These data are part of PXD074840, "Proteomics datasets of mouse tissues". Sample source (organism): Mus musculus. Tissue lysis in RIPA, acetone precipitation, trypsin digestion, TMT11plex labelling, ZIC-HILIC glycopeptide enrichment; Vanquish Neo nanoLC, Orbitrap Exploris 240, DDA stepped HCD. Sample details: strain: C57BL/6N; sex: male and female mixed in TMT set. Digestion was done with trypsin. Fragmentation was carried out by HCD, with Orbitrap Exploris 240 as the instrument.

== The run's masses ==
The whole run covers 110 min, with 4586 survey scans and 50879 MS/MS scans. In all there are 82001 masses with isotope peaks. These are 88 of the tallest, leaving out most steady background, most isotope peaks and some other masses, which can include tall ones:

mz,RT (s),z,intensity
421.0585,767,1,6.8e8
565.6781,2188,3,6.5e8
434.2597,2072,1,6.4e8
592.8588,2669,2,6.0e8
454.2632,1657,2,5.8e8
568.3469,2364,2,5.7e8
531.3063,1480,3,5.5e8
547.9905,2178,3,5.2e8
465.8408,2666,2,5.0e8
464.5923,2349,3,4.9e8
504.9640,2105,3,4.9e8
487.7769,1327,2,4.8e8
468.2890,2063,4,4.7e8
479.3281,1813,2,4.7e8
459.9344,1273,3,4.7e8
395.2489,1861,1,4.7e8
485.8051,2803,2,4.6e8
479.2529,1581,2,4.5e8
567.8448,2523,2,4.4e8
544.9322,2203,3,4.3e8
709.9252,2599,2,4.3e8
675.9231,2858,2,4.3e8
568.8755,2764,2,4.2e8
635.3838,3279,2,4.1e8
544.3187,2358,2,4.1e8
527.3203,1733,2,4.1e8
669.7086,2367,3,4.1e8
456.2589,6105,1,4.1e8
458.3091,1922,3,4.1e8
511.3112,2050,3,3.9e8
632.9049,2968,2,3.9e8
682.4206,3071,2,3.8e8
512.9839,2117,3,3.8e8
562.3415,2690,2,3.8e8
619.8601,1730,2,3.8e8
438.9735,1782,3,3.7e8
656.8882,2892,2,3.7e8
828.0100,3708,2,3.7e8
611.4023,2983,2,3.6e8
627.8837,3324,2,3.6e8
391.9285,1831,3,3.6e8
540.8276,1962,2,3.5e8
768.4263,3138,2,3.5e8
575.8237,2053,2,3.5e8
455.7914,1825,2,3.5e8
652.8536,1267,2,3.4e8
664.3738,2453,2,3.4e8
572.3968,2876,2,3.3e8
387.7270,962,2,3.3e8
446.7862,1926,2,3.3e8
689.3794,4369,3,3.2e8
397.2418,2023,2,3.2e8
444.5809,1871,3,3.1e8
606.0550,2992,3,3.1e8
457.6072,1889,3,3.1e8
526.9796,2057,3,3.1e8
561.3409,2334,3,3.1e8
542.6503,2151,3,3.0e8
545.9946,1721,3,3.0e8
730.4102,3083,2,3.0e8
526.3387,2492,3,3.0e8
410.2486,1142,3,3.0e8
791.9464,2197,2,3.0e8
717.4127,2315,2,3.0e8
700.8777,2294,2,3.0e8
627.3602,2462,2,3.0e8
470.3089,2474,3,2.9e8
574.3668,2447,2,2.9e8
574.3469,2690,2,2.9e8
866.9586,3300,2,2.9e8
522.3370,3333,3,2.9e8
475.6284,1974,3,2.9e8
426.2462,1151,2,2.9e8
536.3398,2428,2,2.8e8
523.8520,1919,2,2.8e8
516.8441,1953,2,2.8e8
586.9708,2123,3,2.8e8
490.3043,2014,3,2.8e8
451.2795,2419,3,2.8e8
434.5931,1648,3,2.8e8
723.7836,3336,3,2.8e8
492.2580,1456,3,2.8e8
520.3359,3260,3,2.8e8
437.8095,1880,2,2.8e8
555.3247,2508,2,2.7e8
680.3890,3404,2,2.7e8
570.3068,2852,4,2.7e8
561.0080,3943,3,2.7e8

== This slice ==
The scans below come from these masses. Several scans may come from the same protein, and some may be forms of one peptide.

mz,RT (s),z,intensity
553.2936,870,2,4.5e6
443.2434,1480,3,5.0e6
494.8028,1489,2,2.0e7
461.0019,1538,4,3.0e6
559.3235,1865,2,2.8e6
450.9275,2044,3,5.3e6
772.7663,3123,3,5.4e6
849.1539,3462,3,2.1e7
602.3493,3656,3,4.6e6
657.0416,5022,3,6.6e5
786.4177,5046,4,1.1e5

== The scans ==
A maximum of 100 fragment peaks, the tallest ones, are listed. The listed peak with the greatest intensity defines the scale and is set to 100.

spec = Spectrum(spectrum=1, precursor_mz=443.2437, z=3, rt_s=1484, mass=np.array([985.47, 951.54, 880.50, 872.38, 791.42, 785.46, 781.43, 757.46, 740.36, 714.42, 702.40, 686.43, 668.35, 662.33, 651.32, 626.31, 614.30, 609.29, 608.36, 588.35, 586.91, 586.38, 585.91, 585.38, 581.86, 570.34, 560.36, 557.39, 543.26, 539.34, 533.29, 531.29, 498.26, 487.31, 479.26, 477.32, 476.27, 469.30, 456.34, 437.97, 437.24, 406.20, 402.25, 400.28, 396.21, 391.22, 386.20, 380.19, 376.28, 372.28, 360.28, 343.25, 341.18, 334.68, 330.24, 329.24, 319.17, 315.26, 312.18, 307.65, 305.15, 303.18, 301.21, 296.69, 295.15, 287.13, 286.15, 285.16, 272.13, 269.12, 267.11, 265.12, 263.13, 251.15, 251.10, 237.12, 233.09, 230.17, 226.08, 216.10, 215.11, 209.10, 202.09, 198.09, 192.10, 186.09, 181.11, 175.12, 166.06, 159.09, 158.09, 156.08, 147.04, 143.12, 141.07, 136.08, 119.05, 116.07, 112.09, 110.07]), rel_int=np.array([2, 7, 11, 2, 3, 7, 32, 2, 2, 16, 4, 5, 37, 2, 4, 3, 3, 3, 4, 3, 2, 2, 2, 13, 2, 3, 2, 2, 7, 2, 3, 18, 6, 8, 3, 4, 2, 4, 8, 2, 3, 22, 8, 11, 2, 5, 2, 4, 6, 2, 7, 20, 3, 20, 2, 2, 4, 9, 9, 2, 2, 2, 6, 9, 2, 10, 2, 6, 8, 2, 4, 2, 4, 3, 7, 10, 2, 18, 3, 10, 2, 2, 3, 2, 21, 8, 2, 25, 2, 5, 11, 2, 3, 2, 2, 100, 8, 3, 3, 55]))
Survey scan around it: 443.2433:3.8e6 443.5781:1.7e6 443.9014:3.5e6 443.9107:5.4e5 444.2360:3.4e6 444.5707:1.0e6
Ions assigned:
175.12 y1 +R
319.17 y3 +SG
406.20 y4 +S
543.26 y5 +H
272.13 y5²⁺
614.30 y6 +A
307.65 y6²⁺
872.38 y8 +EE
985.47 y9 +I
343.25 b1 +[TMT6plex]-I
456.34 b2 +I
585.38 b3 +E
714.42 b4 +E
785.46 b5 +A
158.09 y1-NH3
215.11 y2-NH3
263.13 y5-H2O²⁺
315.26 a1
557.39 a3
686.43 a4
757.46 a5
437.24 p-H2O³⁺
110.07 immonium H
112.09 immonium R-NH3
230.17 tag ion
ID: [TMT6plex]-IIEEAHSSGR
Probability correct: 99%
Close rivals: nothing close

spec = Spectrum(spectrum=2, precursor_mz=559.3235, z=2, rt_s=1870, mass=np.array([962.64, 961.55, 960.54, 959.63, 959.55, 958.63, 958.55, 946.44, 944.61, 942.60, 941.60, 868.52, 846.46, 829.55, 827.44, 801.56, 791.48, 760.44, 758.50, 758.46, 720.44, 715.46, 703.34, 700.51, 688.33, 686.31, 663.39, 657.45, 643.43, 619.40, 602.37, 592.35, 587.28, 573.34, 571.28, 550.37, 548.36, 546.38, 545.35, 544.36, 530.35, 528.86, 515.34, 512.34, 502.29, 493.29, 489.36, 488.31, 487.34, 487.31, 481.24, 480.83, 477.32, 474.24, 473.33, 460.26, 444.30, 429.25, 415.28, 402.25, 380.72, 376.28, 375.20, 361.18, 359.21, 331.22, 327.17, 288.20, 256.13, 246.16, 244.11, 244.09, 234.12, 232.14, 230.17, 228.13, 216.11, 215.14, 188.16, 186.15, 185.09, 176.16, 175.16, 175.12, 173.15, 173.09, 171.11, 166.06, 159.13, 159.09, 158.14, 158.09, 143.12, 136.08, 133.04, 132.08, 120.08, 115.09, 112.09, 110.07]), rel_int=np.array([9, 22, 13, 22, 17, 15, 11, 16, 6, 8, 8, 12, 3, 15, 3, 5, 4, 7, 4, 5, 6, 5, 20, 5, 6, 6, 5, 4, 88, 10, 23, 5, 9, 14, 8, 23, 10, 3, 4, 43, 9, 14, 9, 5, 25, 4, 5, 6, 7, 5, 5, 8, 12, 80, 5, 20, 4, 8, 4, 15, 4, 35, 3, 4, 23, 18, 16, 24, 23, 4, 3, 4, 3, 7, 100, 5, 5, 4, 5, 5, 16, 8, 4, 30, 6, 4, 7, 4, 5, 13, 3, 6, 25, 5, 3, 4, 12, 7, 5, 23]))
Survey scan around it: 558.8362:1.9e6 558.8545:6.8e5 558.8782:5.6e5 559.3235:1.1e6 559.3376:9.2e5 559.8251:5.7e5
Ions assigned:
376.28 y1 +K[TMT6plex]
477.32 y2 +T
548.36 y3 +A
619.40 y4 +A
720.44 y5 +T
791.48 y6 +A
185.09 b2 +[Acetyl]-AA
256.13 b3 +A
327.17 b4 +A
530.35 y3-H2O
602.37 y4-NH3
481.24 b6-H2O
228.13 a3
230.17 tag ion
ID: [Acetyl]-AAAAATAATK[TMT6plex]
Probability correct: 90%
Close rivals: nothing close

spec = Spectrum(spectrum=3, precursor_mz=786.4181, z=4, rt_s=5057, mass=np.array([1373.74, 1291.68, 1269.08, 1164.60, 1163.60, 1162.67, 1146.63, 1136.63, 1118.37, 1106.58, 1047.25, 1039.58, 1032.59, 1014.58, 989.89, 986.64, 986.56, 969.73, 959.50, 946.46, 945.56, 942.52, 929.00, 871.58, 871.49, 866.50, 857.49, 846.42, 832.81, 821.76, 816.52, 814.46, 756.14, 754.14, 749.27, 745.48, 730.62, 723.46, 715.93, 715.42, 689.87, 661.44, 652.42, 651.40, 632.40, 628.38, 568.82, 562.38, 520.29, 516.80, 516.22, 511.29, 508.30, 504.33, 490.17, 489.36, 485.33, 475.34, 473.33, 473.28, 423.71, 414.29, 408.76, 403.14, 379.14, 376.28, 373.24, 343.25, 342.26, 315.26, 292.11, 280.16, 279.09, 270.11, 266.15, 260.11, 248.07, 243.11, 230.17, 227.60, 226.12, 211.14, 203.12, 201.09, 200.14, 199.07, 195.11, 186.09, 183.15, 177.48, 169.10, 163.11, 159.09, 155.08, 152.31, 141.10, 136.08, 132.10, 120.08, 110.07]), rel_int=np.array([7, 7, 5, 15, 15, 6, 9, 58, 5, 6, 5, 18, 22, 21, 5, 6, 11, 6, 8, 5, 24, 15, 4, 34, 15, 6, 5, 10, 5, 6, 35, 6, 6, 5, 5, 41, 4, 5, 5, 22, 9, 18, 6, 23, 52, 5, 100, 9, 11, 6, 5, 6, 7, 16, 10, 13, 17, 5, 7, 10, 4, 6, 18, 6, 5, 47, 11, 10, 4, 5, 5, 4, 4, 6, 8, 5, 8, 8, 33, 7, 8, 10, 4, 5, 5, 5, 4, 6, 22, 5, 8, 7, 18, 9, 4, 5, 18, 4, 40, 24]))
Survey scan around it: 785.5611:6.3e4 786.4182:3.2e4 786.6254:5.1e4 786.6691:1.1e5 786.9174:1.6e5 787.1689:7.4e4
Ions assigned:
376.28 y1 +K[TMT6plex]
504.33 y2 +Q
651.40 y3 +F
814.46 y4 +Y
871.49 y5 +G
942.52 y6 +A
1039.58 y7 +P
520.29 y7²⁺
1136.63 y8 +P
568.82 y8²⁺
343.25 b1 +[TMT6plex]-I
414.29 b2 +A
485.33 b3 +A
632.40 b4 +F
745.48 b5 +I
816.52 b6 +A
945.56 b7 +E
1032.59 b8 +S
1291.68 b10 +MQ
1014.58 b8-H2O
315.26 a1
141.10 internal PA-CO
169.10 internal PA
183.15 internal IP-CO
186.09 internal GQ
195.11 internal PP
201.09 internal AE
211.14 internal IP
226.12 internal PAG
243.11 internal GGQ
248.07 internal SC[Carbamidomethyl]
260.11 internal MQ
266.15 internal PPA
403.14 internal C[Carbamidomethyl]GGQ
120.08 immonium F
136.08 immonium Y
230.17 tag ion
ID: [TMT6plex]-IAAFIAESMQSC[Carbamidomethyl]GGQIIPPAGYFQK[TMT6plex]
Probability correct: 99%
Close rivals: nothing close
Further peaks fit a co-eluting peptide: [TMT6plex]-VMQEEIFGPILPIVSVK[TMT6plex] (3+), giving y2 475.34, y3 562.38, y4 661.44, b5 846.42, y6 871.58, b6 959.50, b7 1106.58, b8 1163.60, b10 1373.74

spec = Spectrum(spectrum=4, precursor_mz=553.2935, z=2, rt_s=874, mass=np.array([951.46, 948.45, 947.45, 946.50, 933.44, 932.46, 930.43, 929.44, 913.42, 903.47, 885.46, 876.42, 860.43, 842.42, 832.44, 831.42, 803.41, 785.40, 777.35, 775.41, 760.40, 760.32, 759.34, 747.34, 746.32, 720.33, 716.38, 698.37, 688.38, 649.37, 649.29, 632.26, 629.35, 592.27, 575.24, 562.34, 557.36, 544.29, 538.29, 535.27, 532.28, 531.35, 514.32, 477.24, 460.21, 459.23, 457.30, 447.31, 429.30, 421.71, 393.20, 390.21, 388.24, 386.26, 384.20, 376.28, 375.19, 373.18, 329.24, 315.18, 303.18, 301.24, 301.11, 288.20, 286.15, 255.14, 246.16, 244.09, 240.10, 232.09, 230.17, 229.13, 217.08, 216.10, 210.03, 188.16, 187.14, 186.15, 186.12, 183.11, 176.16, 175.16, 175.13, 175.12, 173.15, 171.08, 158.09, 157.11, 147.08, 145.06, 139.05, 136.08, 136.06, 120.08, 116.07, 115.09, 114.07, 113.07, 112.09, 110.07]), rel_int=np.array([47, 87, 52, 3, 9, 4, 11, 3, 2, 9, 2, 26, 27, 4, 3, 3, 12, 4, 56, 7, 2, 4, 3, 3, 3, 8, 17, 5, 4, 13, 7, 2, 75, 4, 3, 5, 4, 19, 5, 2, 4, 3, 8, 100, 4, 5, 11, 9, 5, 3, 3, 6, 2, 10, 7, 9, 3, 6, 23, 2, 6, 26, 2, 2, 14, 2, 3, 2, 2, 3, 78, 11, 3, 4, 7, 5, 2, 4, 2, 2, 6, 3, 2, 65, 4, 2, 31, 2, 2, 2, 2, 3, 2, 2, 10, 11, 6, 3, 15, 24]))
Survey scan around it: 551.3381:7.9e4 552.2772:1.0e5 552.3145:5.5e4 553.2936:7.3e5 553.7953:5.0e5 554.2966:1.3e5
Ions assigned:
175.12 y1 +R
246.16 y2 +A
303.18 y3 +G
390.21 y4 +S
477.24 y5 +S
592.27 y6 +D
649.29 y7 +G
720.33 y8 +A
777.35 y9 +G
329.24 b1 +[TMT6plex]-V
386.26 b2 +G
457.30 b3 +A
514.32 b4 +G
629.35 b5 +D
716.38 b6 +S
803.41 b7 +S
860.43 b8 +G
157.11 y1-H2O
158.09 y1-NH3
229.13 y2-NH3
286.15 y3-NH3
373.18 y4-NH3
459.23 y5-H2O
460.21 y5-NH3
575.24 y6-NH3
632.26 y7-NH3
759.34 y9-H2O
760.32 y9-NH3
698.37 b6-H2O
785.40 b7-H2O
842.42 b8-H2O
301.24 a1
429.30 a3
688.38 a6
775.41 a7
832.44 a8
544.29 p-H2O²⁺
145.06 internal SG
216.10 internal SGA
232.09 internal SSG
244.09 internal AGD
301.11 internal GAGD
112.09 immonium R-NH3
230.17 tag ion
ID: [TMT6plex]-VGAGDSSGAR
Probability correct: 99%
Close rivals: nothing close

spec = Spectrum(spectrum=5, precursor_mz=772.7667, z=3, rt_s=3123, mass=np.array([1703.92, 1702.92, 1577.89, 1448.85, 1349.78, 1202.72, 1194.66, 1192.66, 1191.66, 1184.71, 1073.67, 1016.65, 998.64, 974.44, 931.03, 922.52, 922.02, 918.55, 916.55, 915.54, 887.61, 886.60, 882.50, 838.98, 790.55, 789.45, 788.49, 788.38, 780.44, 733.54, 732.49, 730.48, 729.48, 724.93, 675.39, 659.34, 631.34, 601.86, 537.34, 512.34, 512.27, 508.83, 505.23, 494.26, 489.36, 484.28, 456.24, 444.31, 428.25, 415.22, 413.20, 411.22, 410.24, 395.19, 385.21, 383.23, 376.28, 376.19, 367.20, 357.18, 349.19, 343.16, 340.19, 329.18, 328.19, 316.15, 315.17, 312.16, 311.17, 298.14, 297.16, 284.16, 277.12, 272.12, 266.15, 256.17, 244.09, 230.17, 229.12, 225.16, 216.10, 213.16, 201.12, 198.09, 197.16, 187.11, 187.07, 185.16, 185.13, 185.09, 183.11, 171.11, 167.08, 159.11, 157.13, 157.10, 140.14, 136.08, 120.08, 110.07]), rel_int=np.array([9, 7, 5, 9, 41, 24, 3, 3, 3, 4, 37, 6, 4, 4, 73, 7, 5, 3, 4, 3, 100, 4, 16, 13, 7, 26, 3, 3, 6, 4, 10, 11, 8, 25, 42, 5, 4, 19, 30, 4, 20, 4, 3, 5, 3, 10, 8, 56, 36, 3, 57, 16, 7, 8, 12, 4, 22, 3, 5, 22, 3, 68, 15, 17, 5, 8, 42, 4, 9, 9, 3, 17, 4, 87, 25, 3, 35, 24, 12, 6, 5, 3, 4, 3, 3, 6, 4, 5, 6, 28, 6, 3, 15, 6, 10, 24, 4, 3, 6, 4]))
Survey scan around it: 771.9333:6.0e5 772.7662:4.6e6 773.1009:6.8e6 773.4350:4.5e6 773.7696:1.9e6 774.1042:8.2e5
Ions assigned:
376.28 y1 +K[TMT6plex]
733.54 y2 +K[TMT6plex]
790.55 y3 +G
887.61 y4 +P
444.31 y4²⁺
1016.65 y5 +E
508.83 y5²⁺
1073.67 y6 +G
537.34 y6²⁺
1202.72 y7 +E
601.86 y7²⁺
1349.78 y8 +F
675.39 y8²⁺
1448.85 y9 +V
724.93 y9²⁺
1577.89 y10 +E
789.45 y10²⁺
838.98 y11²⁺ +V
882.50 y12²⁺ +S
931.03 y13²⁺ +P
157.10 b2 +VG
272.12 b3 +D
343.16 b4 +A
456.24 b5 +I
998.64 y5-H2O
1184.71 y7-H2O
780.44 y10-H2O²⁺
922.02 y13-H2O²⁺
315.17 a4
428.25 a5
157.13 internal AI-CO
159.11 internal SV-CO
167.08 internal PS-H2O
185.09 internal PS
185.13 internal AI
187.07 internal DA
187.11 internal SV
201.12 internal VE-CO
229.12 internal VE
244.09 internal GDA
266.15 internal PSV-H2O
277.12 internal FE
284.16 internal PSV
298.14 internal SVE-H2O
316.15 internal SVE
328.19 internal VEV
357.18 internal GDAI
376.19 internal EVF
413.20 internal PSVE
415.22 internal SVEV
505.23 internal EVFE
512.27 internal PSVEV
512.34 internal PGK[TMT6plex]
659.34 internal PSVEVF
120.08 immonium F
230.17 tag ion
922.52 y13-H2O²⁺ M+1
ID: VGDAIPSVEVFEGEPGK[TMT6plex]K[TMT6plex]
Probability correct: 99%
Close rivals: nothing close

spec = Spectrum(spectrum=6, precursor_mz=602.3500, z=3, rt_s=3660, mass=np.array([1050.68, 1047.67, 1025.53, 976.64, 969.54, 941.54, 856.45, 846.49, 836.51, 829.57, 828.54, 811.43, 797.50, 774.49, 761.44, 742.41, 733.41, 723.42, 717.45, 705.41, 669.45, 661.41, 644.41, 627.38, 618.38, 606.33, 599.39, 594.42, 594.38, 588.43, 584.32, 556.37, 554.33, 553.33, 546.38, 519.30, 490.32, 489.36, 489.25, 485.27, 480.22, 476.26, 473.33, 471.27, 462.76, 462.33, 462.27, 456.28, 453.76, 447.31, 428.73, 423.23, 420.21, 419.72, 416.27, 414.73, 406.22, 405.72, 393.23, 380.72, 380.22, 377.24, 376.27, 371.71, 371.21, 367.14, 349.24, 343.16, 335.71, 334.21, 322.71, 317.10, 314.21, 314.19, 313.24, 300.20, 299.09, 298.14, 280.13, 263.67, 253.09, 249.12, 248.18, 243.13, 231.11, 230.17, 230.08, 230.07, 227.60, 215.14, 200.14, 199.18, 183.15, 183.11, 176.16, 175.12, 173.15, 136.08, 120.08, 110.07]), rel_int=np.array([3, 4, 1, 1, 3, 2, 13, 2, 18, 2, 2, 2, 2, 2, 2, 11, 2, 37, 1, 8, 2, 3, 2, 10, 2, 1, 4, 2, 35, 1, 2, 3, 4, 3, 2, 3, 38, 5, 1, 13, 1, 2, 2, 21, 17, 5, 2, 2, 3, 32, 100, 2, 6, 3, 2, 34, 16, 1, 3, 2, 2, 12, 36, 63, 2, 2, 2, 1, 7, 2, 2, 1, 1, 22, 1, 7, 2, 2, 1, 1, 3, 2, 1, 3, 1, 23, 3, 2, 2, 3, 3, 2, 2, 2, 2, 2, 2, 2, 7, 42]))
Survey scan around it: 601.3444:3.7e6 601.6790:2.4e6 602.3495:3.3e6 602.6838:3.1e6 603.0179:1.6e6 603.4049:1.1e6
Ions assigned:
376.27 y1 +K[TMT6plex]
447.31 y2 +A
594.38 y3 +F
723.42 y4 +E
836.51 y5 +I
377.24 b1 +[TMT6plex]-F
490.32 b2 +L
627.38 b3 +H
314.19 b3²⁺
742.41 b4 +D
371.71 b4²⁺
856.45 b5 +N
428.73 b5²⁺
969.54 b6 +I
485.27 b6²⁺
606.33 b8²⁺ +IE
705.41 y4-H2O
419.72 b5-H2O²⁺
420.21 b5-NH3²⁺
476.26 b6-H2O²⁺
349.24 a1
462.33 a2
599.39 a3
941.54 a6
215.14 internal IE-CO
230.08 internal DN
243.13 internal IE
253.09 internal HD
343.16 internal DNI
367.14 internal HDN
480.22 internal LHDN
110.07 immonium H
120.08 immonium F
230.17 tag ion
ID: [TMT6plex]-FLHDNIIEFAK[TMT6plex]
Probability correct: 99%
Close rivals: nothing close

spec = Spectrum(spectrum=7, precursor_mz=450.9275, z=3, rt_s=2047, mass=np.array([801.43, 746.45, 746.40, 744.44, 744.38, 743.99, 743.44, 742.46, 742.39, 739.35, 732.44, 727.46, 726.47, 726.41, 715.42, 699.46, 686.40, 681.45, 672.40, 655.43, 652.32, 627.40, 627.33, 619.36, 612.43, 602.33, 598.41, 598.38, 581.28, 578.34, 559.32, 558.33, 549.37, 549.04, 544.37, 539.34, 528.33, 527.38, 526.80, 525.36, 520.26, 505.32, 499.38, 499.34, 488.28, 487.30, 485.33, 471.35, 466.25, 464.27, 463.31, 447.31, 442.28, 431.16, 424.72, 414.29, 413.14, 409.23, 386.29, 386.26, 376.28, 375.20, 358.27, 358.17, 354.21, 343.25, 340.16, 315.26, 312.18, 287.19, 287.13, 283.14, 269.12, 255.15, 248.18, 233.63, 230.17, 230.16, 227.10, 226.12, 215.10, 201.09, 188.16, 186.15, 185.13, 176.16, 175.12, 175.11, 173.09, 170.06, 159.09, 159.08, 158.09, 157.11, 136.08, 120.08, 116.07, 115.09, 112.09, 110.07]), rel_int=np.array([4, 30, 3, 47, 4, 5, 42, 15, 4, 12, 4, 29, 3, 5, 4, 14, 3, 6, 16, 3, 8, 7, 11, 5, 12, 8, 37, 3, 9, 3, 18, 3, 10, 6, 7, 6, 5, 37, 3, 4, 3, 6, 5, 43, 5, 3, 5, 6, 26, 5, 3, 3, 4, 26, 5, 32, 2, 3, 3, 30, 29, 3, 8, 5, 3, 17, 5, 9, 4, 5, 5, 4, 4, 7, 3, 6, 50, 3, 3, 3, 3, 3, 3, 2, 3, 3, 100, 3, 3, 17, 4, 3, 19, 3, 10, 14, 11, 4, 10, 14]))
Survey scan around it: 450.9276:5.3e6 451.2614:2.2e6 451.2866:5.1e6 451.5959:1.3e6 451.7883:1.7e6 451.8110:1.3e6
Ions assigned:
175.12 y1 +R
312.18 y2 +H
409.23 y3 +P
466.25 y4 +G
233.63 y4²⁺
581.28 y5 +D
652.32 y6 +A
739.35 y7 +S
287.19 b1 +[TMT6plex]-G
386.26 b2 +V
499.34 b3 +L
612.43 b4 +L
699.46 b5 +S
157.11 y1-H2O
158.09 y1-NH3
681.45 b5-H2O
358.27 a2
471.35 a3
110.07 immonium H
112.09 immonium R-NH3
230.17 tag ion
ID: [TMT6plex]-GVLLSADGPHR
Probability correct: 99%
Close rivals: nothing close

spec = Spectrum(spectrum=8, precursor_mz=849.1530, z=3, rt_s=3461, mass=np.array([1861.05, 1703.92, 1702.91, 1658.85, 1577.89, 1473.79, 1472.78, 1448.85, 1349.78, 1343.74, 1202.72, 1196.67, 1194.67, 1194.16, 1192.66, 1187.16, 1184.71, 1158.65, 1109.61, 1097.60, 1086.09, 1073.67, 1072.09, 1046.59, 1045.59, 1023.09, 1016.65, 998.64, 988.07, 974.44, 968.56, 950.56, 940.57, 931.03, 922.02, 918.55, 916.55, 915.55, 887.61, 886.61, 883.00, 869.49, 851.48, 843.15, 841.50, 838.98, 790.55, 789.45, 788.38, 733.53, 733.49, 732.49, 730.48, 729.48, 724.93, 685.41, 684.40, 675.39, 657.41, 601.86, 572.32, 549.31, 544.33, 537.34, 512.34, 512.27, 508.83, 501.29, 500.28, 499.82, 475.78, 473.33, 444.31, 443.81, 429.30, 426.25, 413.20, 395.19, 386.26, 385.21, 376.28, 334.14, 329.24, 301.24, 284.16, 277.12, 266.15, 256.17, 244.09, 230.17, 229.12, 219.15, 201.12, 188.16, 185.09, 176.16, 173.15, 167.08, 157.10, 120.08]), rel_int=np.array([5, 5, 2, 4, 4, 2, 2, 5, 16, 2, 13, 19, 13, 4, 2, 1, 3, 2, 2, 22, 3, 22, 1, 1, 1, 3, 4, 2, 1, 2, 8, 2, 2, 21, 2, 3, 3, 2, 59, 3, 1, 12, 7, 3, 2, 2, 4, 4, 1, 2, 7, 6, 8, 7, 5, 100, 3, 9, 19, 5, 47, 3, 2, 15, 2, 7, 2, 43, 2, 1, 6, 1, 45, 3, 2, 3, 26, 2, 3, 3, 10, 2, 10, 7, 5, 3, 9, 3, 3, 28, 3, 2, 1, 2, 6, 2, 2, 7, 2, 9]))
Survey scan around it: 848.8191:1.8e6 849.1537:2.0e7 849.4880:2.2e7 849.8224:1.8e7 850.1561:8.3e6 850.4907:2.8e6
Relative to scan 5, the neutral mass is about 229.16 Da heavier. The peaks in common include that scan's y8, y8²⁺, y9, y9²⁺, y10, y10²⁺, y11²⁺ and y13²⁺. Shifted by that mass: scan 5's b2 to 386.26, b3 to 501.29, b4 to 572.32, b5 to 685.41.
Ions assigned:
376.28 y1 +K[TMT6plex]
733.53 y2 +K[TMT6plex]
790.55 y3 +G
887.61 y4 +P
444.31 y4²⁺
1016.65 y5 +E
508.83 y5²⁺
1073.67 y6 +G
537.34 y6²⁺
1202.72 y7 +E
601.86 y7²⁺
1349.78 y8 +F
675.39 y8²⁺
1448.85 y9 +V
724.93 y9²⁺
1577.89 y10 +E
789.45 y10²⁺
838.98 y11²⁺ +V
1861.05 y13 +PS
931.03 y13²⁺
1023.09 y15²⁺ +AI
329.24 b1 +[TMT6plex]-V
386.26 b2 +G
501.29 b3 +D
572.32 b4 +A
685.41 b5 +I
869.49 b7 +PS
968.56 b8 +V
1097.60 b9 +E
1196.67 b10 +V
1343.74 b11 +F
1472.78 b12 +E
1658.85 b14 +GE
998.64 y5-H2O
499.82 y5-H2O²⁺
1184.71 y7-H2O
922.02 y13-H2O²⁺
1072.09 y16-NH3²⁺
851.48 b7-H2O
950.56 b8-H2O
301.24 a1
544.33 a4
657.41 a5
841.50 a7
940.57 a8
843.15 p-H2O³⁺
157.10 internal PS-CO
167.08 internal PS-H2O
185.09 internal PS
201.12 internal VE-CO
229.12 internal VE
244.09 internal GDA
266.15 internal PSV-H2O
277.12 internal FE
284.16 internal PSV
334.14 internal FEG
413.20 internal PSVE
512.27 internal PSVEV
512.34 internal PGK[TMT6plex]
120.08 immonium F
230.17 tag ion
1473.79 b12 M+1
ID: [TMT6plex]-VGDAIPSVEVFEGEPGK[TMT6plex]K[TMT6plex]
Probability correct: 99%
Close rivals: nothing close

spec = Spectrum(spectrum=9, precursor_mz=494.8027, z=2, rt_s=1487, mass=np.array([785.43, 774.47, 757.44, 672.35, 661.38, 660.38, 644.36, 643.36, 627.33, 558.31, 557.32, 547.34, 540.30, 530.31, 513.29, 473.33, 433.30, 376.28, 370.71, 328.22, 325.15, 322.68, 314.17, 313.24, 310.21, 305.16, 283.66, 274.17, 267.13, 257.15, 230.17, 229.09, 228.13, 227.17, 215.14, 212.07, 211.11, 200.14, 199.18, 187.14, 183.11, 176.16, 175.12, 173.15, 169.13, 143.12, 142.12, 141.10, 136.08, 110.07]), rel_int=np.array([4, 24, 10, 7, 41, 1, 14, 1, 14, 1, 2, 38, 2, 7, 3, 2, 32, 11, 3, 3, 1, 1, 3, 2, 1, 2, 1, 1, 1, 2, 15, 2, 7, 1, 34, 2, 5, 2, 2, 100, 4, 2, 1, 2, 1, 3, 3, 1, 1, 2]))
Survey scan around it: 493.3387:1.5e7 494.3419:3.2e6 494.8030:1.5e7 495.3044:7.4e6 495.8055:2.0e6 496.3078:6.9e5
Ions assigned: none
ID: no confident match

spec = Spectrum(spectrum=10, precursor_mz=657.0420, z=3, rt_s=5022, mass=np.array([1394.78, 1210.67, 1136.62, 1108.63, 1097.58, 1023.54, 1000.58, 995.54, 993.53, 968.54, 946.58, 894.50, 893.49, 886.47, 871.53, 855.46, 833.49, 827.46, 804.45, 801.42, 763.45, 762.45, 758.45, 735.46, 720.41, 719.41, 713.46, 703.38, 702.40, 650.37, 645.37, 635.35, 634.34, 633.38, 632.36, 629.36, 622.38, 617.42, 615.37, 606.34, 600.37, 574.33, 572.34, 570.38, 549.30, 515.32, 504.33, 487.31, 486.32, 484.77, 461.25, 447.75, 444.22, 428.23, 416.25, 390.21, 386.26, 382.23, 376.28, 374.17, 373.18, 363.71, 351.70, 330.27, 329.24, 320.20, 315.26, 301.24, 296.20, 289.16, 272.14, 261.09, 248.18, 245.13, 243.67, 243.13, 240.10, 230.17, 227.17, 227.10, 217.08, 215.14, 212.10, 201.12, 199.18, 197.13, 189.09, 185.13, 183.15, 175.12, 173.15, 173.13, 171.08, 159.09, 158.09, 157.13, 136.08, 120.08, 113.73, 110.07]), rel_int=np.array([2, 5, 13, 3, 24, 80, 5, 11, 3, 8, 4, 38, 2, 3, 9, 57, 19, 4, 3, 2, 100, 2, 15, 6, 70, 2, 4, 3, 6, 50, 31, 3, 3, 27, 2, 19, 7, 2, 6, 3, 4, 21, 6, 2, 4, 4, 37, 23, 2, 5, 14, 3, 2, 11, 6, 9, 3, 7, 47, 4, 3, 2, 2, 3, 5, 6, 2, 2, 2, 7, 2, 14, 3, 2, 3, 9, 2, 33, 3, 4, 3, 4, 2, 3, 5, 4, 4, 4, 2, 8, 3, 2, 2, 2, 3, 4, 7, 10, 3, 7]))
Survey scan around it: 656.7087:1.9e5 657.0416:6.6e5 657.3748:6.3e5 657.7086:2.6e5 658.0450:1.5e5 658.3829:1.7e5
Ions assigned:
376.28 y1 +K[TMT6plex]
504.33 y2 +Q
633.38 y3 +E
720.41 y4 +S
833.49 y5 +L
946.58 y6 +L
329.24 b1 +[TMT6plex]-V
386.26 b2 +G
487.31 b3 +T
650.37 b4 +Y
763.45 b5 +L
894.50 b6 +M
1023.54 b7 +E
1136.62 b8 +L
486.32 y2-H2O
615.37 y3-H2O
702.40 y4-H2O
703.38 y4-NH3
351.70 y4-H2O²⁺
632.36 b4-H2O
301.24 a1
622.38 a4
735.46 a5
995.54 a7
1108.63 a8
173.13 internal LS-CO
189.09 internal SE-CO
199.18 internal LL-CO
201.12 internal LS
215.14 internal EL-CO
217.08 internal SE
227.17 internal LL
243.13 internal EL
245.13 internal LM
261.09 internal ME
374.17 internal LME
136.08 immonium Y
230.17 tag ion
ID: [TMT6plex]-VGTYLMELLSEQK[TMT6plex]
Probability correct: 99%
Close rivals: nothing close
Further peaks fit a co-eluting peptide: [TMT6plex]-WVGGPEIELIAIATGGR (3+), giving y1 175.12, y3 289.16, y4 390.21, y5 461.25, b2 515.32, b3 572.34, y6 574.33, b4 629.36, y7 645.37, y8 758.45, b6 855.46, y9 871.53, b7 968.54, y10 1000.58, b8 1097.58, b9 1210.67

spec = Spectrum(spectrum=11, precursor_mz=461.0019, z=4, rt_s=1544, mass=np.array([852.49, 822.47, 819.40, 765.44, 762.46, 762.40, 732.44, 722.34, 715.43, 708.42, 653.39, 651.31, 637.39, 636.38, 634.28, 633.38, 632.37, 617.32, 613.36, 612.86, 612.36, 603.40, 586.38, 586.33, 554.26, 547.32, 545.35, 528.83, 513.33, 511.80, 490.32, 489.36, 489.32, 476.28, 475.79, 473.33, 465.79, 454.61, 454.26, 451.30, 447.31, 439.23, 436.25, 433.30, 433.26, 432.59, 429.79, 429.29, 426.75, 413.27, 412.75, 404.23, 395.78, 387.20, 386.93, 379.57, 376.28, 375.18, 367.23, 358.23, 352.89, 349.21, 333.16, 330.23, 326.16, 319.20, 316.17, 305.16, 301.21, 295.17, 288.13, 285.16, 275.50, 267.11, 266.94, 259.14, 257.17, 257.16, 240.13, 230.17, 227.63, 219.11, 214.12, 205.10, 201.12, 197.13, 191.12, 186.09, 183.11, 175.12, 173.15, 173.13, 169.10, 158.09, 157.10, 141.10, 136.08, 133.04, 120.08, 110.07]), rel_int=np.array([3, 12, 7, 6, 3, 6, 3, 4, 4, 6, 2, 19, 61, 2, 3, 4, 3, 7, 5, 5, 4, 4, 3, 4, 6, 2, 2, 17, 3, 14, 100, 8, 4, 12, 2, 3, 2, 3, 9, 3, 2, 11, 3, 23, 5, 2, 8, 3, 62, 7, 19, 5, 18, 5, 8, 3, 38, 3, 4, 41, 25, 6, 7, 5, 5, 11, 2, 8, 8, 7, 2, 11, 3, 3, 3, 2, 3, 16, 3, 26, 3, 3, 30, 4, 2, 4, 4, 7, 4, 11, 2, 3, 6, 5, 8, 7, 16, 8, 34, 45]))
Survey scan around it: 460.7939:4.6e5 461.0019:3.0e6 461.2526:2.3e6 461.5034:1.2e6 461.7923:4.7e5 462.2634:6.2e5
Ions assigned:
175.12 y1 +R
439.23 y3 +TY
554.26 y4 +D
651.31 y5 +P
326.16 y5²⁺
722.34 y6 +A
819.40 y7 +P
715.43 b4
852.49 b5 +H
426.75 b5²⁺
476.28 b6²⁺ +V
511.80 b7²⁺ +A
158.09 y1-NH3
634.28 y5-NH3
349.21 b4-H2O²⁺
240.13 internal APA
110.07 immonium H
136.08 immonium Y
230.17 tag ion
ID: [TMT6plex]-RETVHVAPAPDTYR
Probability correct: 99%
Close rivals: nothing close

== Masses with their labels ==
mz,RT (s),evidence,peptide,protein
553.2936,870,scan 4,[TMT6plex]-VGAGDSSGAR,Hacd2
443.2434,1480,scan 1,[TMT6plex]-IIEEAHSSGR,Etnppl
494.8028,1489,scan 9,not assigned,-
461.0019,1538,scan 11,[TMT6plex]-RETVHVAPAPDTYR,Etnppl
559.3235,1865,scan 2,[Acetyl]-AAAAATAATK[TMT6plex],Hacd2
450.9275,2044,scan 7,[TMT6plex]-GVLLSADGPHR,Etnppl
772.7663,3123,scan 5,VGDAIPSVEVFEGEPGK[TMT6plex]K[TMT6plex],Prdx5
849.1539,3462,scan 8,[TMT6plex]-VGDAIPSVEVFEGEPGK[TMT6plex]K[TMT6plex],Prdx5
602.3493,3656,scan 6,[TMT6plex]-FLHDNIIEFAK[TMT6plex],Etnppl
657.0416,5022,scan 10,[TMT6plex]-VGTYLMELLSEQK[TMT6plex],Etnppl
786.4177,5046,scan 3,[TMT6plex]-IAAFIAESMQSC[Carbamidomethyl]GGQIIPPAGYFQK[TMT6plex],Etnppl

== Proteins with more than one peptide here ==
- Scans 1, 3, 6, 7, 10 and 11: 6 peptides of Ethanolamine-phosphate phospho-lyase (Etnppl, Q8BWU8). These scans cover residues 83-93, 162-175, 196-205, 207-231, 339-351 and 396-406 of its 499 residues.
- Scans 2 and 4: 2 peptides of Very-long-chain (3R)-3-hydroxyacyl-CoA dehydratase 2 (Hacd2, Q9D3B1). These scans cover residues 2-11 and 20-29 of its 254 residues.